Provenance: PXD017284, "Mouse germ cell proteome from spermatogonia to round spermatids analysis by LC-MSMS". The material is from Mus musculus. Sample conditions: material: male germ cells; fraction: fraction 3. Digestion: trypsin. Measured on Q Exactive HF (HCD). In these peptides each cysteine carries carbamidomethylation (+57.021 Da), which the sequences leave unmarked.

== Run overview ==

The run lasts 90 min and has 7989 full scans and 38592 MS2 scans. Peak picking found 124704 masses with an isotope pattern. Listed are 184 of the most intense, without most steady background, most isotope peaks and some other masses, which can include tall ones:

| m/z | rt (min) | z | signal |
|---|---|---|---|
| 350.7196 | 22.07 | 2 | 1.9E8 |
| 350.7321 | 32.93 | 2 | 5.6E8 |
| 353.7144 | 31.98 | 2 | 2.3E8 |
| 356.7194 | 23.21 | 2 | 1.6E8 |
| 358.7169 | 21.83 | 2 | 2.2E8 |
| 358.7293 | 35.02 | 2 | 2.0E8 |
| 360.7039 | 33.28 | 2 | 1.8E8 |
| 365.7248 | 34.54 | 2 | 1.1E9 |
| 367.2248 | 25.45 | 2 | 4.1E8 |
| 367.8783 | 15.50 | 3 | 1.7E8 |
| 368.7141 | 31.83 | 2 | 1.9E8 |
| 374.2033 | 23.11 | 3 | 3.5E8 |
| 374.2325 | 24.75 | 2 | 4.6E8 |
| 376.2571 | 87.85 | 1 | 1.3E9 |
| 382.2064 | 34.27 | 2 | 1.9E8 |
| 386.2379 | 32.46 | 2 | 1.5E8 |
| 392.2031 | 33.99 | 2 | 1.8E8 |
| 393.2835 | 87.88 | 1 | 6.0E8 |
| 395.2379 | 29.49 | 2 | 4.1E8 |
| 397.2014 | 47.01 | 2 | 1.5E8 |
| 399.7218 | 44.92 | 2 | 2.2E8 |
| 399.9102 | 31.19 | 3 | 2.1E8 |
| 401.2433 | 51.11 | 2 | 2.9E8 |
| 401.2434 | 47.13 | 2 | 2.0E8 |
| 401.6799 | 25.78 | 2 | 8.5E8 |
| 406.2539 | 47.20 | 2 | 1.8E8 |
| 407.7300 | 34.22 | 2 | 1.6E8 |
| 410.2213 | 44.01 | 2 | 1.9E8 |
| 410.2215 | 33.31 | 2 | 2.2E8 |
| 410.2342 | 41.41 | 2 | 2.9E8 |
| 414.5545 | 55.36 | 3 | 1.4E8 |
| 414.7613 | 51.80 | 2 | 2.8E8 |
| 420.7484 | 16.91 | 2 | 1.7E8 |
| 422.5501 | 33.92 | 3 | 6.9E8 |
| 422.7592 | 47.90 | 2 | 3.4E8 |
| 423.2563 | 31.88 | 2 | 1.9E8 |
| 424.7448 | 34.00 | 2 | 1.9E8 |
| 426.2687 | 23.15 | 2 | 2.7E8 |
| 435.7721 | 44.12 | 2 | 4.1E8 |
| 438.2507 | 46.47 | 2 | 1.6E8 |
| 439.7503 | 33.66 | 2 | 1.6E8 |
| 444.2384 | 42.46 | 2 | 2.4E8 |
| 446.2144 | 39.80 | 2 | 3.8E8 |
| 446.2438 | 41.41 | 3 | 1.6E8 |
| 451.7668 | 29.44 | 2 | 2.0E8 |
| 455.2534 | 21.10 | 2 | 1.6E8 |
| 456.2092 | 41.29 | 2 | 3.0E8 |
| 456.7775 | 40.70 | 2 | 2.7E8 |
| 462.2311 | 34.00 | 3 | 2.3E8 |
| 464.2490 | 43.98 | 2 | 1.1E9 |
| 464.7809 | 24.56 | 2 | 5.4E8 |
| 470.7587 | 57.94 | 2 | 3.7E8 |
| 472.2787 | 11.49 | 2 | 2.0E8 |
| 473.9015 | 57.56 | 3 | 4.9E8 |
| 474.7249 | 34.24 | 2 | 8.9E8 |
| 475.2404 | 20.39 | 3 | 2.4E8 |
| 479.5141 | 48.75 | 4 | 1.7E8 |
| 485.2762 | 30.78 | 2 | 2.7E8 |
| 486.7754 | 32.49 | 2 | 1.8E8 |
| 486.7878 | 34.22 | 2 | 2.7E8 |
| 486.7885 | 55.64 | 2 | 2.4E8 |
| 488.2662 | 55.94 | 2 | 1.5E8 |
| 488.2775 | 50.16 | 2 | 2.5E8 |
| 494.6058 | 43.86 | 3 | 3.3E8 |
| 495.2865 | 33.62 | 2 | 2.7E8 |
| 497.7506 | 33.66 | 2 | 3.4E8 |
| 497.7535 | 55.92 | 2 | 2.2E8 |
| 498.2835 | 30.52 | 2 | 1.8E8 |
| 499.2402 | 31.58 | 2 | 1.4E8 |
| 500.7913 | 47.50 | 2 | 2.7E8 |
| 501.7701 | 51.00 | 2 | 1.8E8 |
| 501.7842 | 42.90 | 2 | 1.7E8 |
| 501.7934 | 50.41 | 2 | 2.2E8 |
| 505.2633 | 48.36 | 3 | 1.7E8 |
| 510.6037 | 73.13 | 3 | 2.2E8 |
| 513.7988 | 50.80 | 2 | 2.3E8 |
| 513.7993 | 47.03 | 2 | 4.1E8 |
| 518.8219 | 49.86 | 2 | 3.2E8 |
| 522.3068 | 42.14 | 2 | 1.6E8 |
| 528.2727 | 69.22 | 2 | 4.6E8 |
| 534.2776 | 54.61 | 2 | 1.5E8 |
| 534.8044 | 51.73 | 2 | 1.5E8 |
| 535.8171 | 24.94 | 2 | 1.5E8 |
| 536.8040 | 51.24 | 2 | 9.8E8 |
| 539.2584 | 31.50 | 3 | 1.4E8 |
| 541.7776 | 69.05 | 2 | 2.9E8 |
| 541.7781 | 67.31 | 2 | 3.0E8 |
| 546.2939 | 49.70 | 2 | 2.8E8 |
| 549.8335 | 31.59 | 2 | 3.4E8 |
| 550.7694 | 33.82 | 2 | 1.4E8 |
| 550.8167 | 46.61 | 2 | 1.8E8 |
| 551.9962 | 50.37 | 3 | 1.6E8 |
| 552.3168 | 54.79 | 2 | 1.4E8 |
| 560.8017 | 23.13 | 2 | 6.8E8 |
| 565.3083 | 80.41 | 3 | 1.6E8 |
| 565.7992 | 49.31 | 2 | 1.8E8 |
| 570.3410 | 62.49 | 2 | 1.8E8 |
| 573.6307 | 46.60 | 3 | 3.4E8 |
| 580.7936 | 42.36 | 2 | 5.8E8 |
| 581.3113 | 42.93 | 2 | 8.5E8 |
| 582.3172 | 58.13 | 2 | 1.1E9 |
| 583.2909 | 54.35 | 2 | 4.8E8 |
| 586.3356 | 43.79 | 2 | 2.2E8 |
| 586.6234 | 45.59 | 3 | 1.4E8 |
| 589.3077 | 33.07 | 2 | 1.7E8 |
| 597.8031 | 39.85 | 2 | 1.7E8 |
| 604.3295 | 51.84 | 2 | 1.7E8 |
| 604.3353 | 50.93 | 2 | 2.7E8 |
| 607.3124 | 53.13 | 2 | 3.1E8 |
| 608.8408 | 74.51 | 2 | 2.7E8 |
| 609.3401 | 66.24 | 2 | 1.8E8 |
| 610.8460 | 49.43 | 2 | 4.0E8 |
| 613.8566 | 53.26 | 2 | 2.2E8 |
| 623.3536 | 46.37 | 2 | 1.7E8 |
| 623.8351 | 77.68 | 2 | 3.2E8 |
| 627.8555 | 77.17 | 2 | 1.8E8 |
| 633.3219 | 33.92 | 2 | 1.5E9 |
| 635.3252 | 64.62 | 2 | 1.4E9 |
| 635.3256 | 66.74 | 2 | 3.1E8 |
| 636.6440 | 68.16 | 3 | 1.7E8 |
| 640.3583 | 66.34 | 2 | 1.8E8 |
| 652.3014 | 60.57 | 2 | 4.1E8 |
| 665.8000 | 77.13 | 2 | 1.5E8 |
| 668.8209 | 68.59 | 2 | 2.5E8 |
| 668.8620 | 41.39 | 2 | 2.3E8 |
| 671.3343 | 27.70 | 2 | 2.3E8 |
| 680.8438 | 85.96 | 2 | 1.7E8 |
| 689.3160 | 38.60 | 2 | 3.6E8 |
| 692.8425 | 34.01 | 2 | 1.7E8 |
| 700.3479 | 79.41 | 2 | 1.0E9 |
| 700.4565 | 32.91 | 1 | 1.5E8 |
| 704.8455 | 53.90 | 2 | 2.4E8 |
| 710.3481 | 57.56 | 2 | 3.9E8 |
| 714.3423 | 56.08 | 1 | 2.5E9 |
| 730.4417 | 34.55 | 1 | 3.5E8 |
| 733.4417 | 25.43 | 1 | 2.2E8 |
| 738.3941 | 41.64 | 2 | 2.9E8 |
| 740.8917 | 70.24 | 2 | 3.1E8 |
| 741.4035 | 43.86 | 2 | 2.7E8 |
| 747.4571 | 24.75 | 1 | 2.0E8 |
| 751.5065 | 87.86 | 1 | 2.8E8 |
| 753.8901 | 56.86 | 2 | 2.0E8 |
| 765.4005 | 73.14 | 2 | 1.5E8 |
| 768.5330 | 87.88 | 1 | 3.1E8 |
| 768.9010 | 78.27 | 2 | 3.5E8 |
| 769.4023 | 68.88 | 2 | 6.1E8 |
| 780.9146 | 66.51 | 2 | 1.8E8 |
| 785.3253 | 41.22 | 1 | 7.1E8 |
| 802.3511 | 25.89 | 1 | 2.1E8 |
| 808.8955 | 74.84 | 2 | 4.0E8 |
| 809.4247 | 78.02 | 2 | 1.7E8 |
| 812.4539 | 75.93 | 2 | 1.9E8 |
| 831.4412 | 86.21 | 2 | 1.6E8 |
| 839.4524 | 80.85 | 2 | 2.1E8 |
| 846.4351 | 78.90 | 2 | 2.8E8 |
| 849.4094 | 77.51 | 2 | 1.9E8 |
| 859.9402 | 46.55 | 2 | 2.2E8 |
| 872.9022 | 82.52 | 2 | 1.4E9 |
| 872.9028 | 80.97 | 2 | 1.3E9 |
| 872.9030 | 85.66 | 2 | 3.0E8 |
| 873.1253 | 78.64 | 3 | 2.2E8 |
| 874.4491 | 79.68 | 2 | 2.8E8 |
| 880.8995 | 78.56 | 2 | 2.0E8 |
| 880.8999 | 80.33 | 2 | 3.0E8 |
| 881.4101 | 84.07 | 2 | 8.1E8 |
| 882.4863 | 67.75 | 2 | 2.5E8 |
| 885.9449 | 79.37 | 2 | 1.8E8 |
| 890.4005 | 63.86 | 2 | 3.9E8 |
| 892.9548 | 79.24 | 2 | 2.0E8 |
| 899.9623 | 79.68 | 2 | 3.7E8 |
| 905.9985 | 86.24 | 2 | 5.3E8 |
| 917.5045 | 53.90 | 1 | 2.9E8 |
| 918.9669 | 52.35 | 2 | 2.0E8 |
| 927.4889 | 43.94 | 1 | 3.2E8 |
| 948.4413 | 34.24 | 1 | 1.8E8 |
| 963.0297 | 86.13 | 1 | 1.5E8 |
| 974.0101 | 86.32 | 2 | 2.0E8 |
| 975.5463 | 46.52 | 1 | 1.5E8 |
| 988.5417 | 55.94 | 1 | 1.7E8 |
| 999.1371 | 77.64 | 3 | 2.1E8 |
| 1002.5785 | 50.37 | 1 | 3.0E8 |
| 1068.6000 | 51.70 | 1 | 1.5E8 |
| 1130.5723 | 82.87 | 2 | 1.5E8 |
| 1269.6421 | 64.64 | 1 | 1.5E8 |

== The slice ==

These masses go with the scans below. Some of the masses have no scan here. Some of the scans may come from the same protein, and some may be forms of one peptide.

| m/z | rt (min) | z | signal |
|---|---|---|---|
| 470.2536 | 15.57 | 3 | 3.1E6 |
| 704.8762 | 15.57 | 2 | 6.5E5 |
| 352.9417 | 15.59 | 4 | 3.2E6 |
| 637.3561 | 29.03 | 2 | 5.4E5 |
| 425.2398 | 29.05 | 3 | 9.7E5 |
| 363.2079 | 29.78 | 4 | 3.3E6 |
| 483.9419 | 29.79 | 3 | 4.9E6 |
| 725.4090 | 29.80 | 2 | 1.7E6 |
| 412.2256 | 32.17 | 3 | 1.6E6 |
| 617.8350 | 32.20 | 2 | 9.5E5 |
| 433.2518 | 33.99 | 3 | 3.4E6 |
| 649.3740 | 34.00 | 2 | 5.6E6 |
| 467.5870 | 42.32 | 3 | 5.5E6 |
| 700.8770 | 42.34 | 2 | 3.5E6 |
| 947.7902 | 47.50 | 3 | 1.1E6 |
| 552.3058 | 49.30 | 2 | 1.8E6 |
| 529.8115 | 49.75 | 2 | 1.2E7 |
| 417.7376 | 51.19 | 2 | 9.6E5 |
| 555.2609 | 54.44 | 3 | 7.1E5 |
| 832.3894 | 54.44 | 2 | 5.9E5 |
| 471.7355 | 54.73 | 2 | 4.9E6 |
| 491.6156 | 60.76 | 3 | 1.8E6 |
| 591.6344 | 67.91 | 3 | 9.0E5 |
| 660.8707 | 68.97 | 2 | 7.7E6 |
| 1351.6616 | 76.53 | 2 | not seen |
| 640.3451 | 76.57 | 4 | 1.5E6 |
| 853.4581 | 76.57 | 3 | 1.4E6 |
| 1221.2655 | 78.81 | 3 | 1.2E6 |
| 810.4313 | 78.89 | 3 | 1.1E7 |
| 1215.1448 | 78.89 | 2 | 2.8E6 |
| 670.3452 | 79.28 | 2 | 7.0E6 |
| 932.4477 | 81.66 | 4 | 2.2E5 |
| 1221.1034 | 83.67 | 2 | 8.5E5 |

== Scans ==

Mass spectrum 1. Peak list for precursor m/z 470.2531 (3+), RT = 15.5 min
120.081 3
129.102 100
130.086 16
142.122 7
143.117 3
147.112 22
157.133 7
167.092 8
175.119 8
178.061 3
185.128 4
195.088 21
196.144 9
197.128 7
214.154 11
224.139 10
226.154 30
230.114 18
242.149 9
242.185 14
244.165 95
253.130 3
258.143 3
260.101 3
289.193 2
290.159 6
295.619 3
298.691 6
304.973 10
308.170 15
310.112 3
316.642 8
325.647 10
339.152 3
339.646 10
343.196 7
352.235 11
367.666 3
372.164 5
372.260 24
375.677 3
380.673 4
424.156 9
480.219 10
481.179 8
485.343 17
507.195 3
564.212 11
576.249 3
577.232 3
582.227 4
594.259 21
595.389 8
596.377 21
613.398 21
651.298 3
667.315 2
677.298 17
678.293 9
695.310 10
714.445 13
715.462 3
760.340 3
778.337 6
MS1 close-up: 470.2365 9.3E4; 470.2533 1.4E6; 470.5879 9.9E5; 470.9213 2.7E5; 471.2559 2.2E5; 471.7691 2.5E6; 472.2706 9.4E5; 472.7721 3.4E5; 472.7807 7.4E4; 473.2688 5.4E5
Best hit: LGHGDNTTQLKPK
Estimated confidence: almost certain, 99%
From: E3 ubiquitin-protein ligase HERC2 (Herc2, Q4U2R1)
Ion assignments:
y1	147.112
y2	244.165
y3	372.260
y4	485.343
y5	613.398
y6	714.445
b3	308.170
b5	480.219
b6	594.259
b7	695.310
y1-H2O	129.102
y1-NH3	130.086
y2-H2O	226.154
y5-NH3	596.377
y5-NH3²⁺	298.691
b3-H2O	290.159
b6-H2O	576.249
b6-NH3	577.232
b7-H2O	677.298
b7-H2O²⁺	339.152
b7-NH3²⁺	339.646
b8-H2O	778.337
a2	143.117
a7	667.315
internal GH-CO	167.092
internal GH	195.088
internal QL-CO	214.154
internal TQ	230.114
internal QL	242.149
internal LK	242.185
internal HGD	310.112
internal TQL	343.196
internal HGDN	424.156

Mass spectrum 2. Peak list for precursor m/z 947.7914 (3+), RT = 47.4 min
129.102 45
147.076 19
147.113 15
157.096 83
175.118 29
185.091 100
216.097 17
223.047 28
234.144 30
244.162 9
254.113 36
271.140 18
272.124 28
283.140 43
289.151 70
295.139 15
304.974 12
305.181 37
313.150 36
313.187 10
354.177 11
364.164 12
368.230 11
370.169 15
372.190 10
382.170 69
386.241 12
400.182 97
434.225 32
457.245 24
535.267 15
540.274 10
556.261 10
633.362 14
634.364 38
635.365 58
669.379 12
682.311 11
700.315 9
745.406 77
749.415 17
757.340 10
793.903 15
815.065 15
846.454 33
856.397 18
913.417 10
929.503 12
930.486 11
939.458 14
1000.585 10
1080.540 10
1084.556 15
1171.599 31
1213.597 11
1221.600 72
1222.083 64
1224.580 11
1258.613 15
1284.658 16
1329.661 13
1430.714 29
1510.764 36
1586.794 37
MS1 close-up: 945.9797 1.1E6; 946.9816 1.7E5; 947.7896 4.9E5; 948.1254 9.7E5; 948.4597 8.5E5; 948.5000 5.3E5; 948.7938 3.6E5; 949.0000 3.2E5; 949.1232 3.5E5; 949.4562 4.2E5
Best hit: SPSQPGQSGLCGVGVTASSHTTPLTEASK
Estimated confidence: almost certain, 99%
From: Protein WWC2 (Wwc2, Q6NXJ0)
Ion assignments:
y1	147.113
y2	234.144
y3	305.181
y4	434.225
y5	535.267
y7	745.406
y8	846.454
y10	1084.556
y11	1171.599
y12	1258.613
y13	1329.661
y14	1430.714
y16	1586.794
y16²⁺	793.903
y22²⁺	1080.540
y25²⁺	1221.600
b2	185.091
b3	272.124
b4	400.182
b7	682.311
b10	939.458
y1-H2O	129.102
y9-H2O	929.503
y9-NH3	930.486
b3-H2O	254.113
b4-H2O	382.170
a2	157.096
internal SQ	216.097
internal QPG	283.140
internal PSQ-H2O	295.139
internal PSQ	313.150
internal GVGV	313.187
internal SQPG	370.169
internal PGQSGL	540.274

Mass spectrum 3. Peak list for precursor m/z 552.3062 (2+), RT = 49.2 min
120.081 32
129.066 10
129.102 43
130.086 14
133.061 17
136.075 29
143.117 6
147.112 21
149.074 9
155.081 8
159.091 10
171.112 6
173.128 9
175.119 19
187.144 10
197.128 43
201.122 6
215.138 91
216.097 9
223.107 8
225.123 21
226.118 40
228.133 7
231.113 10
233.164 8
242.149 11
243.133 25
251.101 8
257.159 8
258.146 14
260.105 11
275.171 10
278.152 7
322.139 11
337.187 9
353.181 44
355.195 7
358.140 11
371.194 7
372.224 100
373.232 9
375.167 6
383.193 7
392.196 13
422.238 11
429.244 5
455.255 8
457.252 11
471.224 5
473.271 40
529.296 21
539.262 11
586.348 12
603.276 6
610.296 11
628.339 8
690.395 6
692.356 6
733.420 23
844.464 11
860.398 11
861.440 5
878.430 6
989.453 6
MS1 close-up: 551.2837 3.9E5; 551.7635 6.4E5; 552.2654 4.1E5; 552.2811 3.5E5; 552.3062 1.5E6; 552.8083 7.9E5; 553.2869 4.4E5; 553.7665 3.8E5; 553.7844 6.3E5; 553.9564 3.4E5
Best hit: ELQFITPQK
Estimated confidence: almost certain, 99%
From: Protein WWC2 (Wwc2, Q6NXJ0)
Ion assignments:
y1	147.112
y2	275.171
y3	372.224
y4	473.271
y5	586.348
y6	733.420
b2	243.133
b3	371.194
y1-H2O	129.102
y1-NH3	130.086
y2-H2O	257.159
y2-NH3	258.146
y3-NH3	355.195
y4-H2O	455.255
y4-H2O²⁺	228.133
y7-NH3	844.464
y7-H2O²⁺	422.238
b2-H2O	225.123
b3-H2O	353.181
a2	215.138
internal PQ	226.118
internal LQ	242.149
F immonium	120.081

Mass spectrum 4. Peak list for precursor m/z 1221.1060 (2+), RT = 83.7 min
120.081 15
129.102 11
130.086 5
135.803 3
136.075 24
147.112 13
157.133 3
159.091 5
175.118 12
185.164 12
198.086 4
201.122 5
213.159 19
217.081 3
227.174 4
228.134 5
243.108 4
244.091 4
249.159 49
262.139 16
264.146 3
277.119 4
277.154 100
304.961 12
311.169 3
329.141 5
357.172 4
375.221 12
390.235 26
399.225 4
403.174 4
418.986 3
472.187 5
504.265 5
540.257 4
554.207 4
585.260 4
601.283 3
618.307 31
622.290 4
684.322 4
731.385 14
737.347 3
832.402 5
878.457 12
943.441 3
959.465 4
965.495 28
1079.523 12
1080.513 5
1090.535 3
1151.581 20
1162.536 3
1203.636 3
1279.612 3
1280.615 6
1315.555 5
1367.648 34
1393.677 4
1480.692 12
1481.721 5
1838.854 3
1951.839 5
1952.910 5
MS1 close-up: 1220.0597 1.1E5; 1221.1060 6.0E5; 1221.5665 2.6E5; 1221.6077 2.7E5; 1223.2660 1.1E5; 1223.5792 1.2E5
Best hit: YLIVNDNQISEWSFINELDK isolated at M+1
Estimated confidence: highly likely, 90%
From: Tubulin-specific chaperone E (Tbce, Q8CIV8)
Ion assignments:
y1	147.112
y2	262.139
y3	375.221
y4	504.265
y5	618.307
y6	731.385
y7	878.457
y8	965.495
y9	1151.581
y10	1280.615
y11	1367.648
y11²⁺	684.322
b2	277.154
b3	390.235
y1-H2O	129.102
y1-NH3	130.086
y5-NH3	601.283
b8-NH3	943.441
a2	249.159
internal IV-CO	185.164
internal IS	201.122
internal IV	213.159
internal SE	217.081
internal LI	227.174
internal IN	228.134
internal NQ	243.108
internal NE	244.091
F immonium	120.081
Y immonium	136.075
W immonium	159.091

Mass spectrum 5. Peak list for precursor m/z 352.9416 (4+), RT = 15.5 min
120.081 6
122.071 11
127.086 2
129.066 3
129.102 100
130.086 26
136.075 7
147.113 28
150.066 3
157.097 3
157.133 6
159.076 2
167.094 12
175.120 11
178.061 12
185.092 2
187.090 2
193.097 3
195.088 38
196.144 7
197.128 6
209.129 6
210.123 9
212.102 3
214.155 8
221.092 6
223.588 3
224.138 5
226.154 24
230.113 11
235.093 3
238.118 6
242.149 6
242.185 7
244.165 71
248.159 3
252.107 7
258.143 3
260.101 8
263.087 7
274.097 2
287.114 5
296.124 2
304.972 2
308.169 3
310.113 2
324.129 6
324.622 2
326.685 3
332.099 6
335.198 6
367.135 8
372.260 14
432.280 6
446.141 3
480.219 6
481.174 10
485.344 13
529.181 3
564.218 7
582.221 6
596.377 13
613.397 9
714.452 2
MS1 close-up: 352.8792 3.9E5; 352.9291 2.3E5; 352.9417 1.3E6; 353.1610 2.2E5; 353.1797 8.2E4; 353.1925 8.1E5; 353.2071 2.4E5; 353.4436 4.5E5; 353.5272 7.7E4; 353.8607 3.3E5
The same neutral mass as scan 1, at another charge and at about the same time. Recurring here: that scan's b3, b5, y1, y2, y3, y4, y5 and y6.
Best hit: LGHGDNTTQLKPK
Estimated confidence: almost certain, 99%
From: E3 ubiquitin-protein ligase HERC2 (Herc2, Q4U2R1)
Ion assignments:
y1	147.113
y2	244.165
y3	372.260
y4	485.344
y5	613.397
y6	714.452
b3	308.169
b5	480.219
y1-H2O	129.102
y1-NH3	130.086
y2-H2O	226.154
y5-NH3	596.377
internal GHG	252.107
internal HGD	310.113
internal GHGD	367.135

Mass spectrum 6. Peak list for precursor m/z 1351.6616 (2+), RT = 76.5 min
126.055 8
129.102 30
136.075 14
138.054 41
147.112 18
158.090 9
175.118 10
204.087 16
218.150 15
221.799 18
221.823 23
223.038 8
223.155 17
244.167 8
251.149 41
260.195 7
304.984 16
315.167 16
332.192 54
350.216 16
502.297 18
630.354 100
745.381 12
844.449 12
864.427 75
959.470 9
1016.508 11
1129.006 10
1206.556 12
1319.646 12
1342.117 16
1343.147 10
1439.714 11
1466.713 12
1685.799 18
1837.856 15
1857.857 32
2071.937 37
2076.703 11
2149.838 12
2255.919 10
Best hit: HLVGGERDPMNLFAFGDVDGAGINAK isolated at M+2
Estimated confidence: almost certain, 99%
From: NHL repeat-containing protein 2 (Nhlrc2, Q8BZW8)
Ion assignments:
y1	147.112
y2	218.150
y3	332.192
y5	502.297
y7	630.354
y8	745.381
y9	844.449
y10	959.470
b2	251.149
b3	350.216
b8	864.427
b11	1206.556
b12	1319.646
b13	1466.713
y1-H2O	129.102
y3-NH3	315.167
a2	223.155

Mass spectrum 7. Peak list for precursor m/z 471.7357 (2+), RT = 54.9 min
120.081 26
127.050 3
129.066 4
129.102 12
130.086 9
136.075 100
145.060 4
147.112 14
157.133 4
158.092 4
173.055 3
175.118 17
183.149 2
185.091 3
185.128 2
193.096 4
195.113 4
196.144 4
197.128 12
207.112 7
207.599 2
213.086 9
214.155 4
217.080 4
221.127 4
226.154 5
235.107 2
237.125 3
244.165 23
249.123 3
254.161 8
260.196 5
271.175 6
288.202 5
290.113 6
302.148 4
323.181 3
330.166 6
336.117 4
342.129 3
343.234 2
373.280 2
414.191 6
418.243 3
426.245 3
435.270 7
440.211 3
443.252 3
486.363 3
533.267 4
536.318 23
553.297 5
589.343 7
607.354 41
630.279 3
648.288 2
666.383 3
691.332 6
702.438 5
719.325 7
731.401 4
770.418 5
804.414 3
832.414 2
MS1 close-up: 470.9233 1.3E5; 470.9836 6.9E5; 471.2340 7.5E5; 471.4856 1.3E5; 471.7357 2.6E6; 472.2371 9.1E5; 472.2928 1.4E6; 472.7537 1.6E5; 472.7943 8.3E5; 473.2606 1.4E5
Best hit: DGYATFLR
Estimated confidence: almost certain, 99%
From: Intraflagellar transport protein 25 homolog (Ift25, Q9D6H2)
Ion assignments:
y1	175.118
y2	288.202
y3	435.270
y4	536.318
y5	607.354
y6	770.418
b2	173.055
b3	336.117
y1-NH3	158.092
y2-NH3	271.175
y3-NH3	418.243
y5-H2O	589.343
a2	145.060
internal YA-CO	207.112
internal TF-CO	221.127
internal YA	235.107
internal TF	249.123
F immonium	120.081
Y immonium	136.075

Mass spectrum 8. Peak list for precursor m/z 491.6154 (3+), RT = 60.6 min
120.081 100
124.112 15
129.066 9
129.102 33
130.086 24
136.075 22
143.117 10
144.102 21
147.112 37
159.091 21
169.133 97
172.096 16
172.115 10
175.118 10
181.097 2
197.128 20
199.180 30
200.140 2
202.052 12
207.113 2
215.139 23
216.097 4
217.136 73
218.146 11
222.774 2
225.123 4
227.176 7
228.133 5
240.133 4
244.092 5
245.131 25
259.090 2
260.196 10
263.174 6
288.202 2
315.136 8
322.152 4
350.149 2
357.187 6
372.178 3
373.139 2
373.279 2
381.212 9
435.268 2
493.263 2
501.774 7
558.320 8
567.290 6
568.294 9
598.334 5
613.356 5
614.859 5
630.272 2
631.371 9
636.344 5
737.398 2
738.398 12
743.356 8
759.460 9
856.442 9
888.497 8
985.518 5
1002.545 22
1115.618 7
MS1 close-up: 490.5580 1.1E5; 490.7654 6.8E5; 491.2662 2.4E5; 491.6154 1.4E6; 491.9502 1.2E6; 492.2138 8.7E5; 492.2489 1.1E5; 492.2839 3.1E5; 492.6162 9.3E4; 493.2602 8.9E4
Best hit: LMLINEKEELLK
Estimated confidence: almost certain, 99%
From: Protein WWC2 (Wwc2, Q6NXJ0)
Ion assignments:
y1	147.112
y2	260.196
y3	373.279
y5	631.371
y6	759.460
y7	888.497
y8	1002.545
y8²⁺	501.774
y9	1115.618
y9²⁺	558.320
y10²⁺	614.859
b2	245.131
y1-H2O	129.102
y1-NH3	130.086
y5-H2O	613.356
y8-NH3	985.518
y8-NH3²⁺	493.263
a2	217.136
internal EEL	372.178

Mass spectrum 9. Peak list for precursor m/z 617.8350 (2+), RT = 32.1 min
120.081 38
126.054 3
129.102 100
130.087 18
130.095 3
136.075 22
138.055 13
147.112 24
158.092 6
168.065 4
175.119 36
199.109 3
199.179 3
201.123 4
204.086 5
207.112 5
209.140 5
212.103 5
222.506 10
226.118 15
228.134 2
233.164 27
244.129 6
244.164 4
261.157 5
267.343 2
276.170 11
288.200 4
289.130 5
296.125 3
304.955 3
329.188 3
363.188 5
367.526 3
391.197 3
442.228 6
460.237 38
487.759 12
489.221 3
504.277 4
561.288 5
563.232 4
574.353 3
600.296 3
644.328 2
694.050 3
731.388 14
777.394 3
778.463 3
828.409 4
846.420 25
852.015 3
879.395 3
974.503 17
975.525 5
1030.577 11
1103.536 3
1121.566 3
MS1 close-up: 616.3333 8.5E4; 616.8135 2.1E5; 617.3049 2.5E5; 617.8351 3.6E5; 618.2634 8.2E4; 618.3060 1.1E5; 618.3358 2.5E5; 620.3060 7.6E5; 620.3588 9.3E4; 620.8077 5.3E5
Best hit: IFKDLGTPSEK
Estimated confidence: almost certain, 99%
From: Cyclin-dependent kinase 11B (Cdk11b, P24788)
Ion assignments:
y1	147.112
y3	363.188
y4	460.237
y5	561.288
y7	731.388
y8	846.420
y9	974.503
y9²⁺	487.759
y10	1121.566
b2	261.157
b4	504.277
y1-H2O	129.102
y1-NH3	130.087
y4-H2O	442.228
y6-H2O	600.296
y8-H2O	828.409
b6-NH3²⁺	329.188
a2	233.164
internal TP	199.109
internal KD	244.129
internal FK	276.170
internal FKD	391.197
F immonium	120.081

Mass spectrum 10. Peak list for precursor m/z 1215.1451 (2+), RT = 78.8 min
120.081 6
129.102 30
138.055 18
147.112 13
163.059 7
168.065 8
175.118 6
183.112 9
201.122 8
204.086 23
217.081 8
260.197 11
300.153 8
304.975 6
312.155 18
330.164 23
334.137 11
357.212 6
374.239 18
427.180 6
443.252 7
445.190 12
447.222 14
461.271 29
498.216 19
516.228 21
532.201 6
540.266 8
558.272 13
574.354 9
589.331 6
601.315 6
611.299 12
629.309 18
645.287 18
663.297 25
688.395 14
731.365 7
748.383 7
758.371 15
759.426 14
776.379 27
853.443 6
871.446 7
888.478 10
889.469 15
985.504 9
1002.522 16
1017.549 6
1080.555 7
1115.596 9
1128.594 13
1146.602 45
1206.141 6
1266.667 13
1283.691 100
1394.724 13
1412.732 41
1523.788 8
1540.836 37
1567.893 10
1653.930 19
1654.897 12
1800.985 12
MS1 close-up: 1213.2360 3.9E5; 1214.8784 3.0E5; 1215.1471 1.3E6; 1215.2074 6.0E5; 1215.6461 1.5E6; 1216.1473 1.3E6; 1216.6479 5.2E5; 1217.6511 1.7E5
Best hit: ISELDAFLKEPALNEANLSNLK
Estimated confidence: almost certain, 99%
From: Proteasome activator complex subunit 1 (Psme1, P97371)
Ion assignments:
y1	147.112
y2	260.197
y3	374.239
y4	461.271
y5	574.354
y6	688.395
y7	759.426
y8	888.478
y9	1002.522
y10	1115.596
y12	1283.691
y13	1412.732
y14	1540.836
y15	1653.930
y16	1800.985
b2	201.122
b3	330.164
b4	443.252
b5	558.272
b6	629.309
b7	776.379
b8	889.469
b9	1017.549
b10	1146.602
b16²⁺	871.446
y1-H2O	129.102
y3-NH3	357.212
y9-NH3	985.504
y12-NH3	1266.667
y13-H2O	1394.724
b2-H2O	183.112
b3-H2O	312.155
b5-H2O	540.266
b6-H2O	611.299
b7-H2O	758.371
b10-H2O	1128.594
b14-H2O	1523.788
a6	601.315
a7	748.383
p-H2O²⁺	1206.141
internal SE	217.081
internal LDA	300.153
internal DAF	334.137
internal SELD	445.190
internal LDAF	447.222
F immonium	120.081

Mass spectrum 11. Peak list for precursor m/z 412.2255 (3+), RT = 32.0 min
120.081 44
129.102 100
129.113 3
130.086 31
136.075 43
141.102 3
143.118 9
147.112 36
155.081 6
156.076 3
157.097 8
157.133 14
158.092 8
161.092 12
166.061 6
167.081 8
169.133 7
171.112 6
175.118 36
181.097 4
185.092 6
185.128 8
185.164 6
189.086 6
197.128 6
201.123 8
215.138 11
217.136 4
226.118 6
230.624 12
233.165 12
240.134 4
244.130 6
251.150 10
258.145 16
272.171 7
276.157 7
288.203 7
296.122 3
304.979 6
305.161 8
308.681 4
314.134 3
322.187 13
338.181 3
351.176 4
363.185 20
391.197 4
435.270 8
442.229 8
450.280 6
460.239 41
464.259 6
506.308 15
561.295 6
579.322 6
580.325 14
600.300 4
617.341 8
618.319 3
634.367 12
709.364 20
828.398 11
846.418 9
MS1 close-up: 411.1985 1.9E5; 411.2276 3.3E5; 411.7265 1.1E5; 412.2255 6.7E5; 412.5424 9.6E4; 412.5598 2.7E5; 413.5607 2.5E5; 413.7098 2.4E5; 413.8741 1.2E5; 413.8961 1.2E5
Same neutral mass as scan 9, in a different charge state and at about the same time. Shared peaks include scan 9's y1, y3, y4, y5 and y8.
Best hit: IFKDLGTPSEK
Estimated confidence: almost certain, 99%
From: Cyclin-dependent kinase 11B (Cdk11b, P24788)
Ion assignments:
y1	147.112
y2	276.157
y3	363.185
y4	460.239
y4²⁺	230.624
y5	561.295
y6	618.319
y8	846.418
y1-H2O	129.102
y1-NH3	130.086
y2-H2O	258.145
y4-H2O	442.229
y6-H2O	600.300
y8-H2O	828.398
b4-NH3²⁺	244.130
a2	233.165
internal PSE-H2O	296.122
internal PSE	314.134
internal FKD	391.197
F immonium	120.081

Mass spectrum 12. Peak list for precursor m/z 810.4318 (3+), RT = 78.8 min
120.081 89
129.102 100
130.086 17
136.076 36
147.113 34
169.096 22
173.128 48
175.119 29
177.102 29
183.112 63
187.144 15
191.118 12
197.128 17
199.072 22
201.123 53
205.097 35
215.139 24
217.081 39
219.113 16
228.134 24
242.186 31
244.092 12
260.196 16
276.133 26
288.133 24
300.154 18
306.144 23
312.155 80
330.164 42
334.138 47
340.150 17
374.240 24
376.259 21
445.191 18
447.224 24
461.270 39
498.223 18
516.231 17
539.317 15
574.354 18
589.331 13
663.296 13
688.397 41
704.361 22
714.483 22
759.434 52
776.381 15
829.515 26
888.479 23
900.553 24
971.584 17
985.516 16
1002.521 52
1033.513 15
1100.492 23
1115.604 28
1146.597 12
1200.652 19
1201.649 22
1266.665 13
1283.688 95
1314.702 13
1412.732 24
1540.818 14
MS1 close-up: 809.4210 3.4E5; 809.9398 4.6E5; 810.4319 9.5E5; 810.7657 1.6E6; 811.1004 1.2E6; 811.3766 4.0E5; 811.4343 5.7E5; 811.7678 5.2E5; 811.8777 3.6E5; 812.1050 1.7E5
The same neutral mass as scan 10, at another charge and at about the same time. Recurring here: that scan's y6, y7, y8, y9, y10, y12, y13 and y14.
Best hit: ISELDAFLKEPALNEANLSNLK
Estimated confidence: almost certain, 99%
From: Proteasome activator complex subunit 1 (Psme1, P97371)
Ion assignments:
y1	147.113
y2	260.196
y3	374.240
y4	461.270
y5	574.354
y6	688.397
y7	759.434
y8	888.479
y9	1002.521
y10	1115.604
y12	1283.688
y13	1412.732
y14	1540.818
b2	201.123
b3	330.164
b7	776.381
b10	1146.597
b12	1314.702
y1-H2O	129.102
y1-NH3	130.086
y2-H2O	242.186
y12-NH3	1266.665
y18-NH3²⁺	985.516
b2-H2O	183.112
b3-H2O	312.155
a2	173.128
internal PA	169.096
internal AF-CO	191.118
internal SE-H2O	199.072
internal SE	217.081
internal AF	219.113
internal LN	228.134
internal NE	244.092
internal LDA	300.154
internal DAF	334.138
internal SELD	445.191
internal LDAF	447.224
F immonium	120.081

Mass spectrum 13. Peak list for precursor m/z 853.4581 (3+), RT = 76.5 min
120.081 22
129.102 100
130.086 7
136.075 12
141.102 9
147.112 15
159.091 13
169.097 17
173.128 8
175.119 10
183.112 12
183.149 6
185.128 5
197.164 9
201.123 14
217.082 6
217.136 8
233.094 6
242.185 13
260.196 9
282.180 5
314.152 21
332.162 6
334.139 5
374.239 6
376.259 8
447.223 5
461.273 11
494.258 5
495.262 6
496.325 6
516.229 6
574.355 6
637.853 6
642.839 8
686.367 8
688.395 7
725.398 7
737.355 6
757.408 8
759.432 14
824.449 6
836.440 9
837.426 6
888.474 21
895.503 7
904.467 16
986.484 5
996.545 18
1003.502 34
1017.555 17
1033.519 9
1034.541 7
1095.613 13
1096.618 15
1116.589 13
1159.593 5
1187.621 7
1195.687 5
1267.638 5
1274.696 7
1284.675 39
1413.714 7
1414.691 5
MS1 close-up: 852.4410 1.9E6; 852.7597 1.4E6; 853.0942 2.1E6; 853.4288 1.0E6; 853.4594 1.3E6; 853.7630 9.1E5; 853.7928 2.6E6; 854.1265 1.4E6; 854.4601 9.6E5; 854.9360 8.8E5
Compared with scan 10, this peptide measures about 129.08 Da heavier. The peaks in common include that scan's y1, y2, y3, y4, y5, y6, y7 and y8.
Best hit: KISELDAFLKEPALN(+0.98)EANLSNLK
Estimated confidence: almost certain, 99%
From: Proteasome activator complex subunit 1 (Psme1, P97371)
Ion assignments:
y1	147.112
y2	260.196
y3	374.239
y4	461.273
y5	574.355
y6	688.395
y7	759.432
y8	888.474
y9	1003.502
y10	1116.589
y11	1187.621
y12	1284.675
y12²⁺	642.839
y13	1413.714
b2	242.185
b6	686.367
b7	757.408
b8	904.467
b9	1017.555
b11	1274.696
b11²⁺	637.853
y1-H2O	129.102
y1-NH3	130.086
y9-NH3	986.484
y12-NH3	1267.638
internal PA-CO	141.102
internal PA	169.097
internal IS-CO	173.128
internal IS-H2O	183.112
internal AL	185.128
internal IS	201.123
internal SE	217.082
internal PAL	282.180
internal DAF	334.139
internal LDAF	447.223
F immonium	120.081

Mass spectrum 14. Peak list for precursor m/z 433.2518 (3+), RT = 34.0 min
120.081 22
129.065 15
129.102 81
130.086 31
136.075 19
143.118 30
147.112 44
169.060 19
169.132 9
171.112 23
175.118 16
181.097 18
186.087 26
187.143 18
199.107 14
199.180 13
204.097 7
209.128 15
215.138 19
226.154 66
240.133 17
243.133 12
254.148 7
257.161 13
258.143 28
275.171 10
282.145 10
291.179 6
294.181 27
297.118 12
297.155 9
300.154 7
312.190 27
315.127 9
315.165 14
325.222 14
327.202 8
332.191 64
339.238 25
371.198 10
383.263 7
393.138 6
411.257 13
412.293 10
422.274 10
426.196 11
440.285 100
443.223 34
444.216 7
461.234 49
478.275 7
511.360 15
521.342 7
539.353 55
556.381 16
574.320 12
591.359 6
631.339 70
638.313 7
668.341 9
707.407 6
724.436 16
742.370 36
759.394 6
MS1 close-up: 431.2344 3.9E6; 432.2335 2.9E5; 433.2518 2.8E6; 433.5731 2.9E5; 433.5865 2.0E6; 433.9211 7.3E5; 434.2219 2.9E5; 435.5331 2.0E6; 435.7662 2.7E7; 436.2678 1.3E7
Best hit: KPTLVQGLEGQK
Estimated confidence: almost certain, 99%
From: E3 ubiquitin-protein ligase HERC2 (Herc2, Q4U2R1)
Ion assignments:
y1	147.112
y2	275.171
y3	332.191
y4	461.234
y5	574.320
y6	631.339
y7	759.394
b2	226.154
b3	327.202
b4	440.285
b5	539.353
b7	724.436
y1-H2O	129.102
y1-NH3	130.086
y2-H2O	257.161
y2-NH3	258.143
y3-NH3	315.165
y4-H2O	443.223
y7-NH3	742.370
y7-H2O²⁺	371.198
b2-NH3	209.128
b4-H2O	422.274
b5-H2O	521.342
b7-NH3	707.407
a4	412.293
a5	511.360
internal GL-CO	143.118
internal GL	171.112
internal PT-H2O	181.097
internal QG	186.087
internal TL-CO	187.143
internal PT	199.107
internal TL	215.138
internal LE	243.133
internal GLE-H2O	282.145
internal PTL-H2O	294.181
internal EGQ-H2O	297.118
internal GLE	300.154
internal PTL	312.190
internal EGQ	315.127
internal PTLV	411.257

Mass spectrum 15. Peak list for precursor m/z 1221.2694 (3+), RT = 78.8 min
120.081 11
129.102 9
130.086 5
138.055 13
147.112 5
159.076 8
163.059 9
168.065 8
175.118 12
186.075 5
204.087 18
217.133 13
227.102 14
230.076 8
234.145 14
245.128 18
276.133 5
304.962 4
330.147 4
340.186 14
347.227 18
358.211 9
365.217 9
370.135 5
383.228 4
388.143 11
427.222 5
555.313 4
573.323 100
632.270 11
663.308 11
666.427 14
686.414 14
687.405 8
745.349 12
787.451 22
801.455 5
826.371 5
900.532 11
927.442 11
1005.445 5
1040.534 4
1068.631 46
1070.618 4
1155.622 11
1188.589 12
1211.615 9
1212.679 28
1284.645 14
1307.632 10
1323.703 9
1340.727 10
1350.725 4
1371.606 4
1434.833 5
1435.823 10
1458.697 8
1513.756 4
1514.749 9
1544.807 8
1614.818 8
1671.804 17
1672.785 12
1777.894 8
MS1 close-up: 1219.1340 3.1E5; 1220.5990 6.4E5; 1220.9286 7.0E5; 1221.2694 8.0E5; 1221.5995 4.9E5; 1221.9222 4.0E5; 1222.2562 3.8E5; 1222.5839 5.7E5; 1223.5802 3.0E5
Best hit: GTNDPFISVTRPEQEPMTDGFQGSPALTLPELSK isolated at M+2
Estimated confidence: almost certain, 98%
From: Protein cramped-like (Cramp1, Q6PG95)
Ion assignments:
y1	147.112
y2	234.145
y3	347.227
y5	573.323
y6	686.414
y7	787.451
y8	900.532
y10	1068.631
y12	1212.679
y13	1340.727
y15	1544.807
y28²⁺	1514.749
b2	159.076
b4	388.143
b6	632.270
b7	745.349
b11	1188.589
b15	1671.804
y1-H2O	129.102
y1-NH3	130.086
y5-H2O	555.313
y13-NH3	1323.703
b4-H2O	370.135
b26-H2O²⁺	1371.606
a3	245.128
internal PE	227.102
internal ND	230.076
internal FQ	276.133
internal PMT	330.147
internal LPE	340.186
internal PFI	358.211
internal PALT	383.228
F immonium	120.081

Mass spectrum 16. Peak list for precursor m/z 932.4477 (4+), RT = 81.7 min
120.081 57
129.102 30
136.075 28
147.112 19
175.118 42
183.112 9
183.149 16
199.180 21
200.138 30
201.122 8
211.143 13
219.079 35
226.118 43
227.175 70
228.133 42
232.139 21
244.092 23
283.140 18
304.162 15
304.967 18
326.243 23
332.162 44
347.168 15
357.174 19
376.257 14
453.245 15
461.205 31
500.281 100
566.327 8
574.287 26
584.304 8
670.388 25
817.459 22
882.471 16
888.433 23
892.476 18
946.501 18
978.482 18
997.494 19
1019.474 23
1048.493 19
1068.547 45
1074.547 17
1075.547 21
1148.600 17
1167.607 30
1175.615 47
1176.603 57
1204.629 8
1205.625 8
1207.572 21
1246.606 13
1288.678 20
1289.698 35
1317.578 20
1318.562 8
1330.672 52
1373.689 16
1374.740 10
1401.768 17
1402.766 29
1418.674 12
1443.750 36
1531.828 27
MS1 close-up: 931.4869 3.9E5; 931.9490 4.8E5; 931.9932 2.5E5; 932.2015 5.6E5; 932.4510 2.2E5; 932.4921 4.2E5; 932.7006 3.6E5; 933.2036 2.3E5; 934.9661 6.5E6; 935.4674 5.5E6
Best hit: KDGMFSESSFN(+0.98)SPQGVAIADNVIYVADTENHLIR isolated at M+1
Estimated confidence: less likely, 30%
Alternatives: KDGMFSESSFNSPQGVAIADNVIYVADTENHLIR isolated at M+2, less likely, 30%
From: NHL repeat-containing protein 2 (Nhlrc2, Q8BZW8), if the peptide is right
Ion assignments (first sequence):
y1	175.118
y7	882.471
y8	997.494
y9	1068.547
y10	1167.607
y10²⁺	584.304
y11	1330.672
y12	1443.750
y22²⁺	1204.629
b2-H2O	226.118
b3-H2O	283.140
internal GVA	228.133
internal PQGVA	453.245
internal PQGVAI	566.327
F immonium	120.081
Y immonium	136.075

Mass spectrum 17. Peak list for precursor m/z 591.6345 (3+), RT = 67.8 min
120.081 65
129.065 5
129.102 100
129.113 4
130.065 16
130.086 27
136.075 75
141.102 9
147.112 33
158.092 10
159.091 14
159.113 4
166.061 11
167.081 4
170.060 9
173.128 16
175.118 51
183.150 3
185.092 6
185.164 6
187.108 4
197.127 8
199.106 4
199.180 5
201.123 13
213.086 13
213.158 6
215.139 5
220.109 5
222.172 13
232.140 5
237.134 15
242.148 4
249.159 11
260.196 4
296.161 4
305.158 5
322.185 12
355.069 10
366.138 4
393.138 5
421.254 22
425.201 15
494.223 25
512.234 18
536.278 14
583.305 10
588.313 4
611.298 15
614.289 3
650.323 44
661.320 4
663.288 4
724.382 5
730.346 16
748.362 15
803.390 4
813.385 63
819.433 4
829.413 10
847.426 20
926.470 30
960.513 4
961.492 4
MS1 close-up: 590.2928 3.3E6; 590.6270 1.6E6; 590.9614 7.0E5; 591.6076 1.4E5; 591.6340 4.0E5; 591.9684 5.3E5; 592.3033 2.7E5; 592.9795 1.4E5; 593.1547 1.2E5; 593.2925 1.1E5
Best hit: VHPPTESVLYNDVFR
Estimated confidence: almost certain, 99%
From: Protein WWC2 (Wwc2, Q6NXJ0)
Ion assignments:
y1	175.118
y2	322.185
y3	421.254
y4	536.278
y5	650.323
y6	813.385
y7	926.470
b2	237.134
b6	661.320
b7	748.362
b8	847.426
b9	960.513
y1-NH3	158.092
y2-NH3	305.158
b7-H2O	730.346
b8-H2O	829.413
a8	819.433
internal SV-CO	159.113
internal VL-CO	185.164
internal SV	187.108
internal PT	199.106
internal VL	213.158
internal PPT	296.161
internal YND	393.138
internal PPTE	425.201
internal PPTES	512.234
internal PPTESV	611.298
F immonium	120.081
R immonium	129.113
Y immonium	136.075

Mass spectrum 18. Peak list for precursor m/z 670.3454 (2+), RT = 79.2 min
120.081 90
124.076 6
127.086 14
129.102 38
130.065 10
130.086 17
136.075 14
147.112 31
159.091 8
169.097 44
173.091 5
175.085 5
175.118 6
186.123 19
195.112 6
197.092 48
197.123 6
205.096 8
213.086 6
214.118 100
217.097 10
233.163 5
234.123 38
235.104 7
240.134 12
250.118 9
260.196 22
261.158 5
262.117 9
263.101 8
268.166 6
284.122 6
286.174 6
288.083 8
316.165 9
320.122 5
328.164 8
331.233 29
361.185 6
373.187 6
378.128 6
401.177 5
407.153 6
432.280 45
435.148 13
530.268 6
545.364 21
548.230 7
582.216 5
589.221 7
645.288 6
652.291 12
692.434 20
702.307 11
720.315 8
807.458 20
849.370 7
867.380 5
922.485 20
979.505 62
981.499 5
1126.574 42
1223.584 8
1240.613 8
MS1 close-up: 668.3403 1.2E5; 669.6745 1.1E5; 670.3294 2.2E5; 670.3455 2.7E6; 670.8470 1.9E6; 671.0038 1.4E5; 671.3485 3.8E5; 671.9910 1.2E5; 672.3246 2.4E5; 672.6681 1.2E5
Best hit: VNFGDDFLTALK
Estimated confidence: almost certain, 99%
From: Tubulin-specific chaperone E (Tbce, Q8CIV8)
Ion assignments:
y1	147.112
y2	260.196
y3	331.233
y4	432.280
y5	545.364
y6	692.434
y7	807.458
y8	922.485
y9	979.505
y10	1126.574
y11	1240.613
b2	214.118
b3	361.185
y1-H2O	129.102
y1-NH3	130.086
y11-NH3	1223.584
b2-NH3	197.092
b4-NH3	401.177
a2	186.123
internal TA	173.091
internal FG	205.096
internal FL-CO	233.163
internal NF-CO	234.123
internal FL	261.158
internal NF	262.117
internal DF	263.101
internal LTA-H2O	268.166
internal LTA	286.174
internal GDD	288.083
internal FGD	320.122
internal DDF	378.128
internal FGDD	435.148
F immonium	120.081

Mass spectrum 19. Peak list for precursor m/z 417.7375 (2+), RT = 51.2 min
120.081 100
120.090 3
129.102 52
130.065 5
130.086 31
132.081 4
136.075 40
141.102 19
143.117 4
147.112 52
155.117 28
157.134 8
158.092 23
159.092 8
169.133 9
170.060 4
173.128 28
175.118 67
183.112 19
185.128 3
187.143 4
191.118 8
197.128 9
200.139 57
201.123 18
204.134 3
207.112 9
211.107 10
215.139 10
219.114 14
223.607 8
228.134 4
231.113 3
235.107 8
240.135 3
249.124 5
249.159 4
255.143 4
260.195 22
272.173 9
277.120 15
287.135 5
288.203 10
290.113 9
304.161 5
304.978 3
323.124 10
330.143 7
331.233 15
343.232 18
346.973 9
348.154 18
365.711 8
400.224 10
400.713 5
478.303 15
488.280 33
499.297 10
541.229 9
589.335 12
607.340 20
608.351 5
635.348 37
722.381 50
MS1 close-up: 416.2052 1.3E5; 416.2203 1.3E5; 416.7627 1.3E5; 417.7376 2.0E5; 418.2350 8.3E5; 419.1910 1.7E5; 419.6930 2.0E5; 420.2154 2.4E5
Best hit: NIEFALK
Estimated confidence: almost certain, 98%
From: E3 ubiquitin-protein ligase HERC2 (Herc2, Q4U2R1)
Ion assignments:
y1	147.112
y2	260.195
y3	331.233
y4	478.303
y5	607.340
b2	228.134
y1-H2O	129.102
y1-NH3	130.086
y5-H2O	589.335
b2-NH3	211.107
a2	200.139
internal EFA-H2O	330.143
internal EFA	348.154
F immonium	120.081

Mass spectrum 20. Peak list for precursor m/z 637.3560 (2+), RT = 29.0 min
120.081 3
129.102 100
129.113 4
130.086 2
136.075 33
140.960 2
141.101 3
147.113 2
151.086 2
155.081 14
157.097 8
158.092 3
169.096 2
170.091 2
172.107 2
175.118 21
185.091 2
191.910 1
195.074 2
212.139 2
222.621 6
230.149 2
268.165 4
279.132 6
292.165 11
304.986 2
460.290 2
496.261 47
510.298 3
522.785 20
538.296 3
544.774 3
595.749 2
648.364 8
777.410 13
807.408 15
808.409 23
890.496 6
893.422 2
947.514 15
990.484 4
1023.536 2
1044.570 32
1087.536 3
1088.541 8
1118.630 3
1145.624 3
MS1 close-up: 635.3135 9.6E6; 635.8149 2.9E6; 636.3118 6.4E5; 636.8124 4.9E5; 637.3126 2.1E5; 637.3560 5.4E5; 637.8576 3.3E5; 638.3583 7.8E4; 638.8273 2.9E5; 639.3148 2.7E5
Best hit: KTPGLESTATIR
Estimated confidence: almost certain, 99%
From: E3 ubiquitin-protein ligase HERC2 (Herc2, Q4U2R1)
Ion assignments:
y1	175.118
y4	460.290
y6	648.364
y7	777.410
y8	890.496
y9	947.514
y10	1044.570
y10²⁺	522.785
y11	1145.624
b2	230.149
y1-NH3	158.092
b2-H2O	212.139
internal PGL	268.165
R immonium	129.113

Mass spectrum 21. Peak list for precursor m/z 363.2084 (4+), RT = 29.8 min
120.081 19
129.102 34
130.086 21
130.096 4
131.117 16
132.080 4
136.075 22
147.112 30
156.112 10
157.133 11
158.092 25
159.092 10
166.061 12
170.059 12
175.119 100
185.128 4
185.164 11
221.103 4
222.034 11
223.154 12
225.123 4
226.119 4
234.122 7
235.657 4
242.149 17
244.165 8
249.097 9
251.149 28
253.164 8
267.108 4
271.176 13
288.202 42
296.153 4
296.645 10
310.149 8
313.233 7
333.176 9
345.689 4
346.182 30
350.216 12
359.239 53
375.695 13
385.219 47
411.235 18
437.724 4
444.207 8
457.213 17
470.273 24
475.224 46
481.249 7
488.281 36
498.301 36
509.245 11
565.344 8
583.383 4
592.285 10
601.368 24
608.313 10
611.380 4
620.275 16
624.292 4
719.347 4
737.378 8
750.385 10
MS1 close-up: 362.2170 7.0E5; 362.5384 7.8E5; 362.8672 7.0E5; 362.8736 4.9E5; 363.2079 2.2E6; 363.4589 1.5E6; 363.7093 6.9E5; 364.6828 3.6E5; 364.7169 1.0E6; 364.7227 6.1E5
Best hit: LQNKEHVIEALR
Estimated confidence: almost certain, 99%
From: Large ribosomal subunit protein uL16-like (Rpl10l, P86048) (or a close relative)
Ion assignments:
y1	175.119
y2	288.202
y3	359.239
y4	488.281
y5	601.368
b2	242.149
b6	750.385
b6²⁺	375.695
y1-NH3	158.092
y2-NH3	271.176
y4-H2O	470.273
b2-NH3	225.123
internal HVI	350.216
internal NKEH	509.245

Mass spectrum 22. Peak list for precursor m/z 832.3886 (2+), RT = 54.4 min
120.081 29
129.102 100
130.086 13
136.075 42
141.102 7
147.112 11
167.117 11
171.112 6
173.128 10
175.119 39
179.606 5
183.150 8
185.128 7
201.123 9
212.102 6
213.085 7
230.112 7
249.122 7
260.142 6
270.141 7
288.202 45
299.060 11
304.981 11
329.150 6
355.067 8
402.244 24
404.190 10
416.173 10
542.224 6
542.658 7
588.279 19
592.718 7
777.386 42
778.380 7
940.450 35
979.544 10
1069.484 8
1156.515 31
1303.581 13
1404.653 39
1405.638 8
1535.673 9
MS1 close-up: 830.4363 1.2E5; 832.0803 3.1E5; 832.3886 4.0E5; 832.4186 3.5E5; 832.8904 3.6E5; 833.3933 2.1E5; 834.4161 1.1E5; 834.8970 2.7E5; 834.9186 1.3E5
Best hit: KMTFSEYPYN(+0.98)NLR
Estimated confidence: highly likely, 85%
Alternatives: KMTFSEYPYNN(+0.98)LR, less likely, 10%
From: Cyclin-dependent kinase 11B (Cdk11b, P24788)
Ion assignments (first sequence):
y1	175.119
y2	288.202
y3	402.244
y6	777.386
y7	940.450
y8	1069.484
y9	1156.515
y10	1303.581
y11	1404.653
y12	1535.673
b2	260.142
internal TF	249.122
F immonium	120.081
Y immonium	136.075

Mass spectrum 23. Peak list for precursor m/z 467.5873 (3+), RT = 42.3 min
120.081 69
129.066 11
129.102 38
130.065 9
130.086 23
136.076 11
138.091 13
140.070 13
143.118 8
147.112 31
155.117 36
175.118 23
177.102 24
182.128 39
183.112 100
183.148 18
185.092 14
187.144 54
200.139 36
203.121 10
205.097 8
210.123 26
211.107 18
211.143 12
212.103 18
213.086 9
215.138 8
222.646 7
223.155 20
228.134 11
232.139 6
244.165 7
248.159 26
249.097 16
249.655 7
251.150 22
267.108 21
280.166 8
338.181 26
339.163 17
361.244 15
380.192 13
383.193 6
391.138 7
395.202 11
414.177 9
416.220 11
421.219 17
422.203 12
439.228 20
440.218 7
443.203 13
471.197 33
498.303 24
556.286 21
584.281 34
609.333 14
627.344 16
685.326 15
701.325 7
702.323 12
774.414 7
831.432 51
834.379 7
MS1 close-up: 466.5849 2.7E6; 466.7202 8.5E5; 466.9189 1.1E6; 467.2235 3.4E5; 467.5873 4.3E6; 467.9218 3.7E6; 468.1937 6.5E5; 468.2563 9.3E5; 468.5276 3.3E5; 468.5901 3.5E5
Best hit: QVQTIGFEHITK
Estimated confidence: almost certain, 99%
From: Tubulin-specific chaperone E (Tbce, Q8CIV8)
Ion assignments:
y1	147.112
y2	248.159
y3	361.244
y4	498.303
y4²⁺	249.655
y7	831.432
y7²⁺	416.220
b2	228.134
b6	627.344
b7	774.414
y1-H2O	129.102
y1-NH3	130.086
b2-H2O	210.123
b2-NH3	211.107
b3-H2O	338.181
b3-NH3	339.163
b4-H2O	439.228
b6-H2O	609.333
a2	200.139
internal EHI	380.192
internal FEH	414.177
internal GFEH	471.197
F immonium	120.081

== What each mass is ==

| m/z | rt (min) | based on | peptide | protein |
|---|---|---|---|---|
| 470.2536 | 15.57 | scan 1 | LGHGDNTTQLKPK | Herc2 |
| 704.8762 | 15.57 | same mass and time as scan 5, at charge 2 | LGHGDNTTQLKPK | Herc2 |
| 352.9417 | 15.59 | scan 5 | LGHGDNTTQLKPK | Herc2 |
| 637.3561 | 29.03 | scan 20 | KTPGLESTATIR | Herc2 |
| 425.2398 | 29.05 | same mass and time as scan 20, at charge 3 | KTPGLESTATIR | Herc2 |
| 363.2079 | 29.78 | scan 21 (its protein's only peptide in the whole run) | LQNKEHVIEALR | Rpl10l (or a close relative) (rests on one peptide) |
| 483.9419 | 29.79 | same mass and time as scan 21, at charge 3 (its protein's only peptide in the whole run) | LQNKEHVIEALR | Rpl10l (or a close relative) (rests on one peptide) |
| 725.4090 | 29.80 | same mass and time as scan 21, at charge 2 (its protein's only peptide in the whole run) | LQNKEHVIEALR | Rpl10l (or a close relative) (rests on one peptide) |
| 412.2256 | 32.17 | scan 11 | IFKDLGTPSEK | Cdk11b |
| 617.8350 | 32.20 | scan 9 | IFKDLGTPSEK | Cdk11b |
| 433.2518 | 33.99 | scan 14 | KPTLVQGLEGQK | Herc2 |
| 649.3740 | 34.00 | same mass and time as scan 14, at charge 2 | KPTLVQGLEGQK | Herc2 |
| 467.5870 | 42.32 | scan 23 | QVQTIGFEHITK | Tbce |
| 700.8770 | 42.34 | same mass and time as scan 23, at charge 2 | QVQTIGFEHITK | Tbce |
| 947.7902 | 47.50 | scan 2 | SPSQPGQSGLCGVGVTASSHTTPLTEASK | Wwc2 |
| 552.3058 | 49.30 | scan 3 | ELQFITPQK | Wwc2 |
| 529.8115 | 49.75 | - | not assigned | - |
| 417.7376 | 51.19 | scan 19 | NIEFALK | Herc2 |
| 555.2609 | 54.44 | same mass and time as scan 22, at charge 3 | KMTFSEYPYN(+0.98)NLR (site uncertain) | Cdk11b |
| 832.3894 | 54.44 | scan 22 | KMTFSEYPYN(+0.98)NLR (site uncertain) | Cdk11b |
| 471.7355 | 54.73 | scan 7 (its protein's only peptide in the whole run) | DGYATFLR | Ift25 (rests on one peptide) |
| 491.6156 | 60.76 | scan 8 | LMLINEKEELLK | Wwc2 |
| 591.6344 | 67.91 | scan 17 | VHPPTESVLYNDVFR | Wwc2 |
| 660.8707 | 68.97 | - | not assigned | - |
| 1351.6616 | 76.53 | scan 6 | HLVGGERDPMNLFAFGDVDGAGINAK isolated at M+2 | Nhlrc2 |
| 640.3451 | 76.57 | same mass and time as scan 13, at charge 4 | KISELDAFLKEPALN(+0.98)EANLSNLK | Psme1 |
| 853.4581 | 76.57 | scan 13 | KISELDAFLKEPALN(+0.98)EANLSNLK | Psme1 |
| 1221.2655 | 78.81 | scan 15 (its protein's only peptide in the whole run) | GTNDPFISVTRPEQEPMTDGFQGSPALTLPELSK isolated at M+2 | Cramp1 (rests on one peptide) |
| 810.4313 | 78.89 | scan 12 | ISELDAFLKEPALNEANLSNLK | Psme1 |
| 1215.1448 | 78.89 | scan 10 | ISELDAFLKEPALNEANLSNLK | Psme1 |
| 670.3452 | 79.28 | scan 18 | VNFGDDFLTALK | Tbce |
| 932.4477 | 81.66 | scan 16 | KDGMFSESSFN(+0.98)SPQGVAIADNVIYVADTENHLIR isolated at M+1 (only a guess) | Nhlrc2, if the peptide is right |
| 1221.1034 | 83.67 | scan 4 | YLIVNDNQISEWSFINELDK isolated at M+1 | Tbce |

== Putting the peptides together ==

- Scans 1, 5, 14, 19 and 20: 4 peptides of E3 ubiquitin-protein ligase HERC2 (Herc2, Q4U2R1). These scans cover residues 2475-2481, 2948-2959, 3132-3144 and 3300-3311 of its 4836 residues.
- Scans 2, 3, 8 and 17: 4 peptides of Protein WWC2 (Wwc2, Q6NXJ0). These scans cover residues 345-365, 513-541 and 756-770 of its 1187 residues.
- Scans 4, 18 and 23: 3 peptides of Tubulin-specific chaperone E (Tbce, Q8CIV8). These scans cover residues 75-86, 110-121 and 312-331 of its 524 residues.
- Scans 9, 11 and 22: 2 peptides of Cyclin-dependent kinase 11B (Cdk11b, P24788). These scans cover residues 639-649 and 662-674 of its 784 residues.
- Scans 10, 12 and 13: 2 peptides of Proteasome activator complex subunit 1 (Psme1, P97371). These scans cover residues 36-58 of its 249 residues.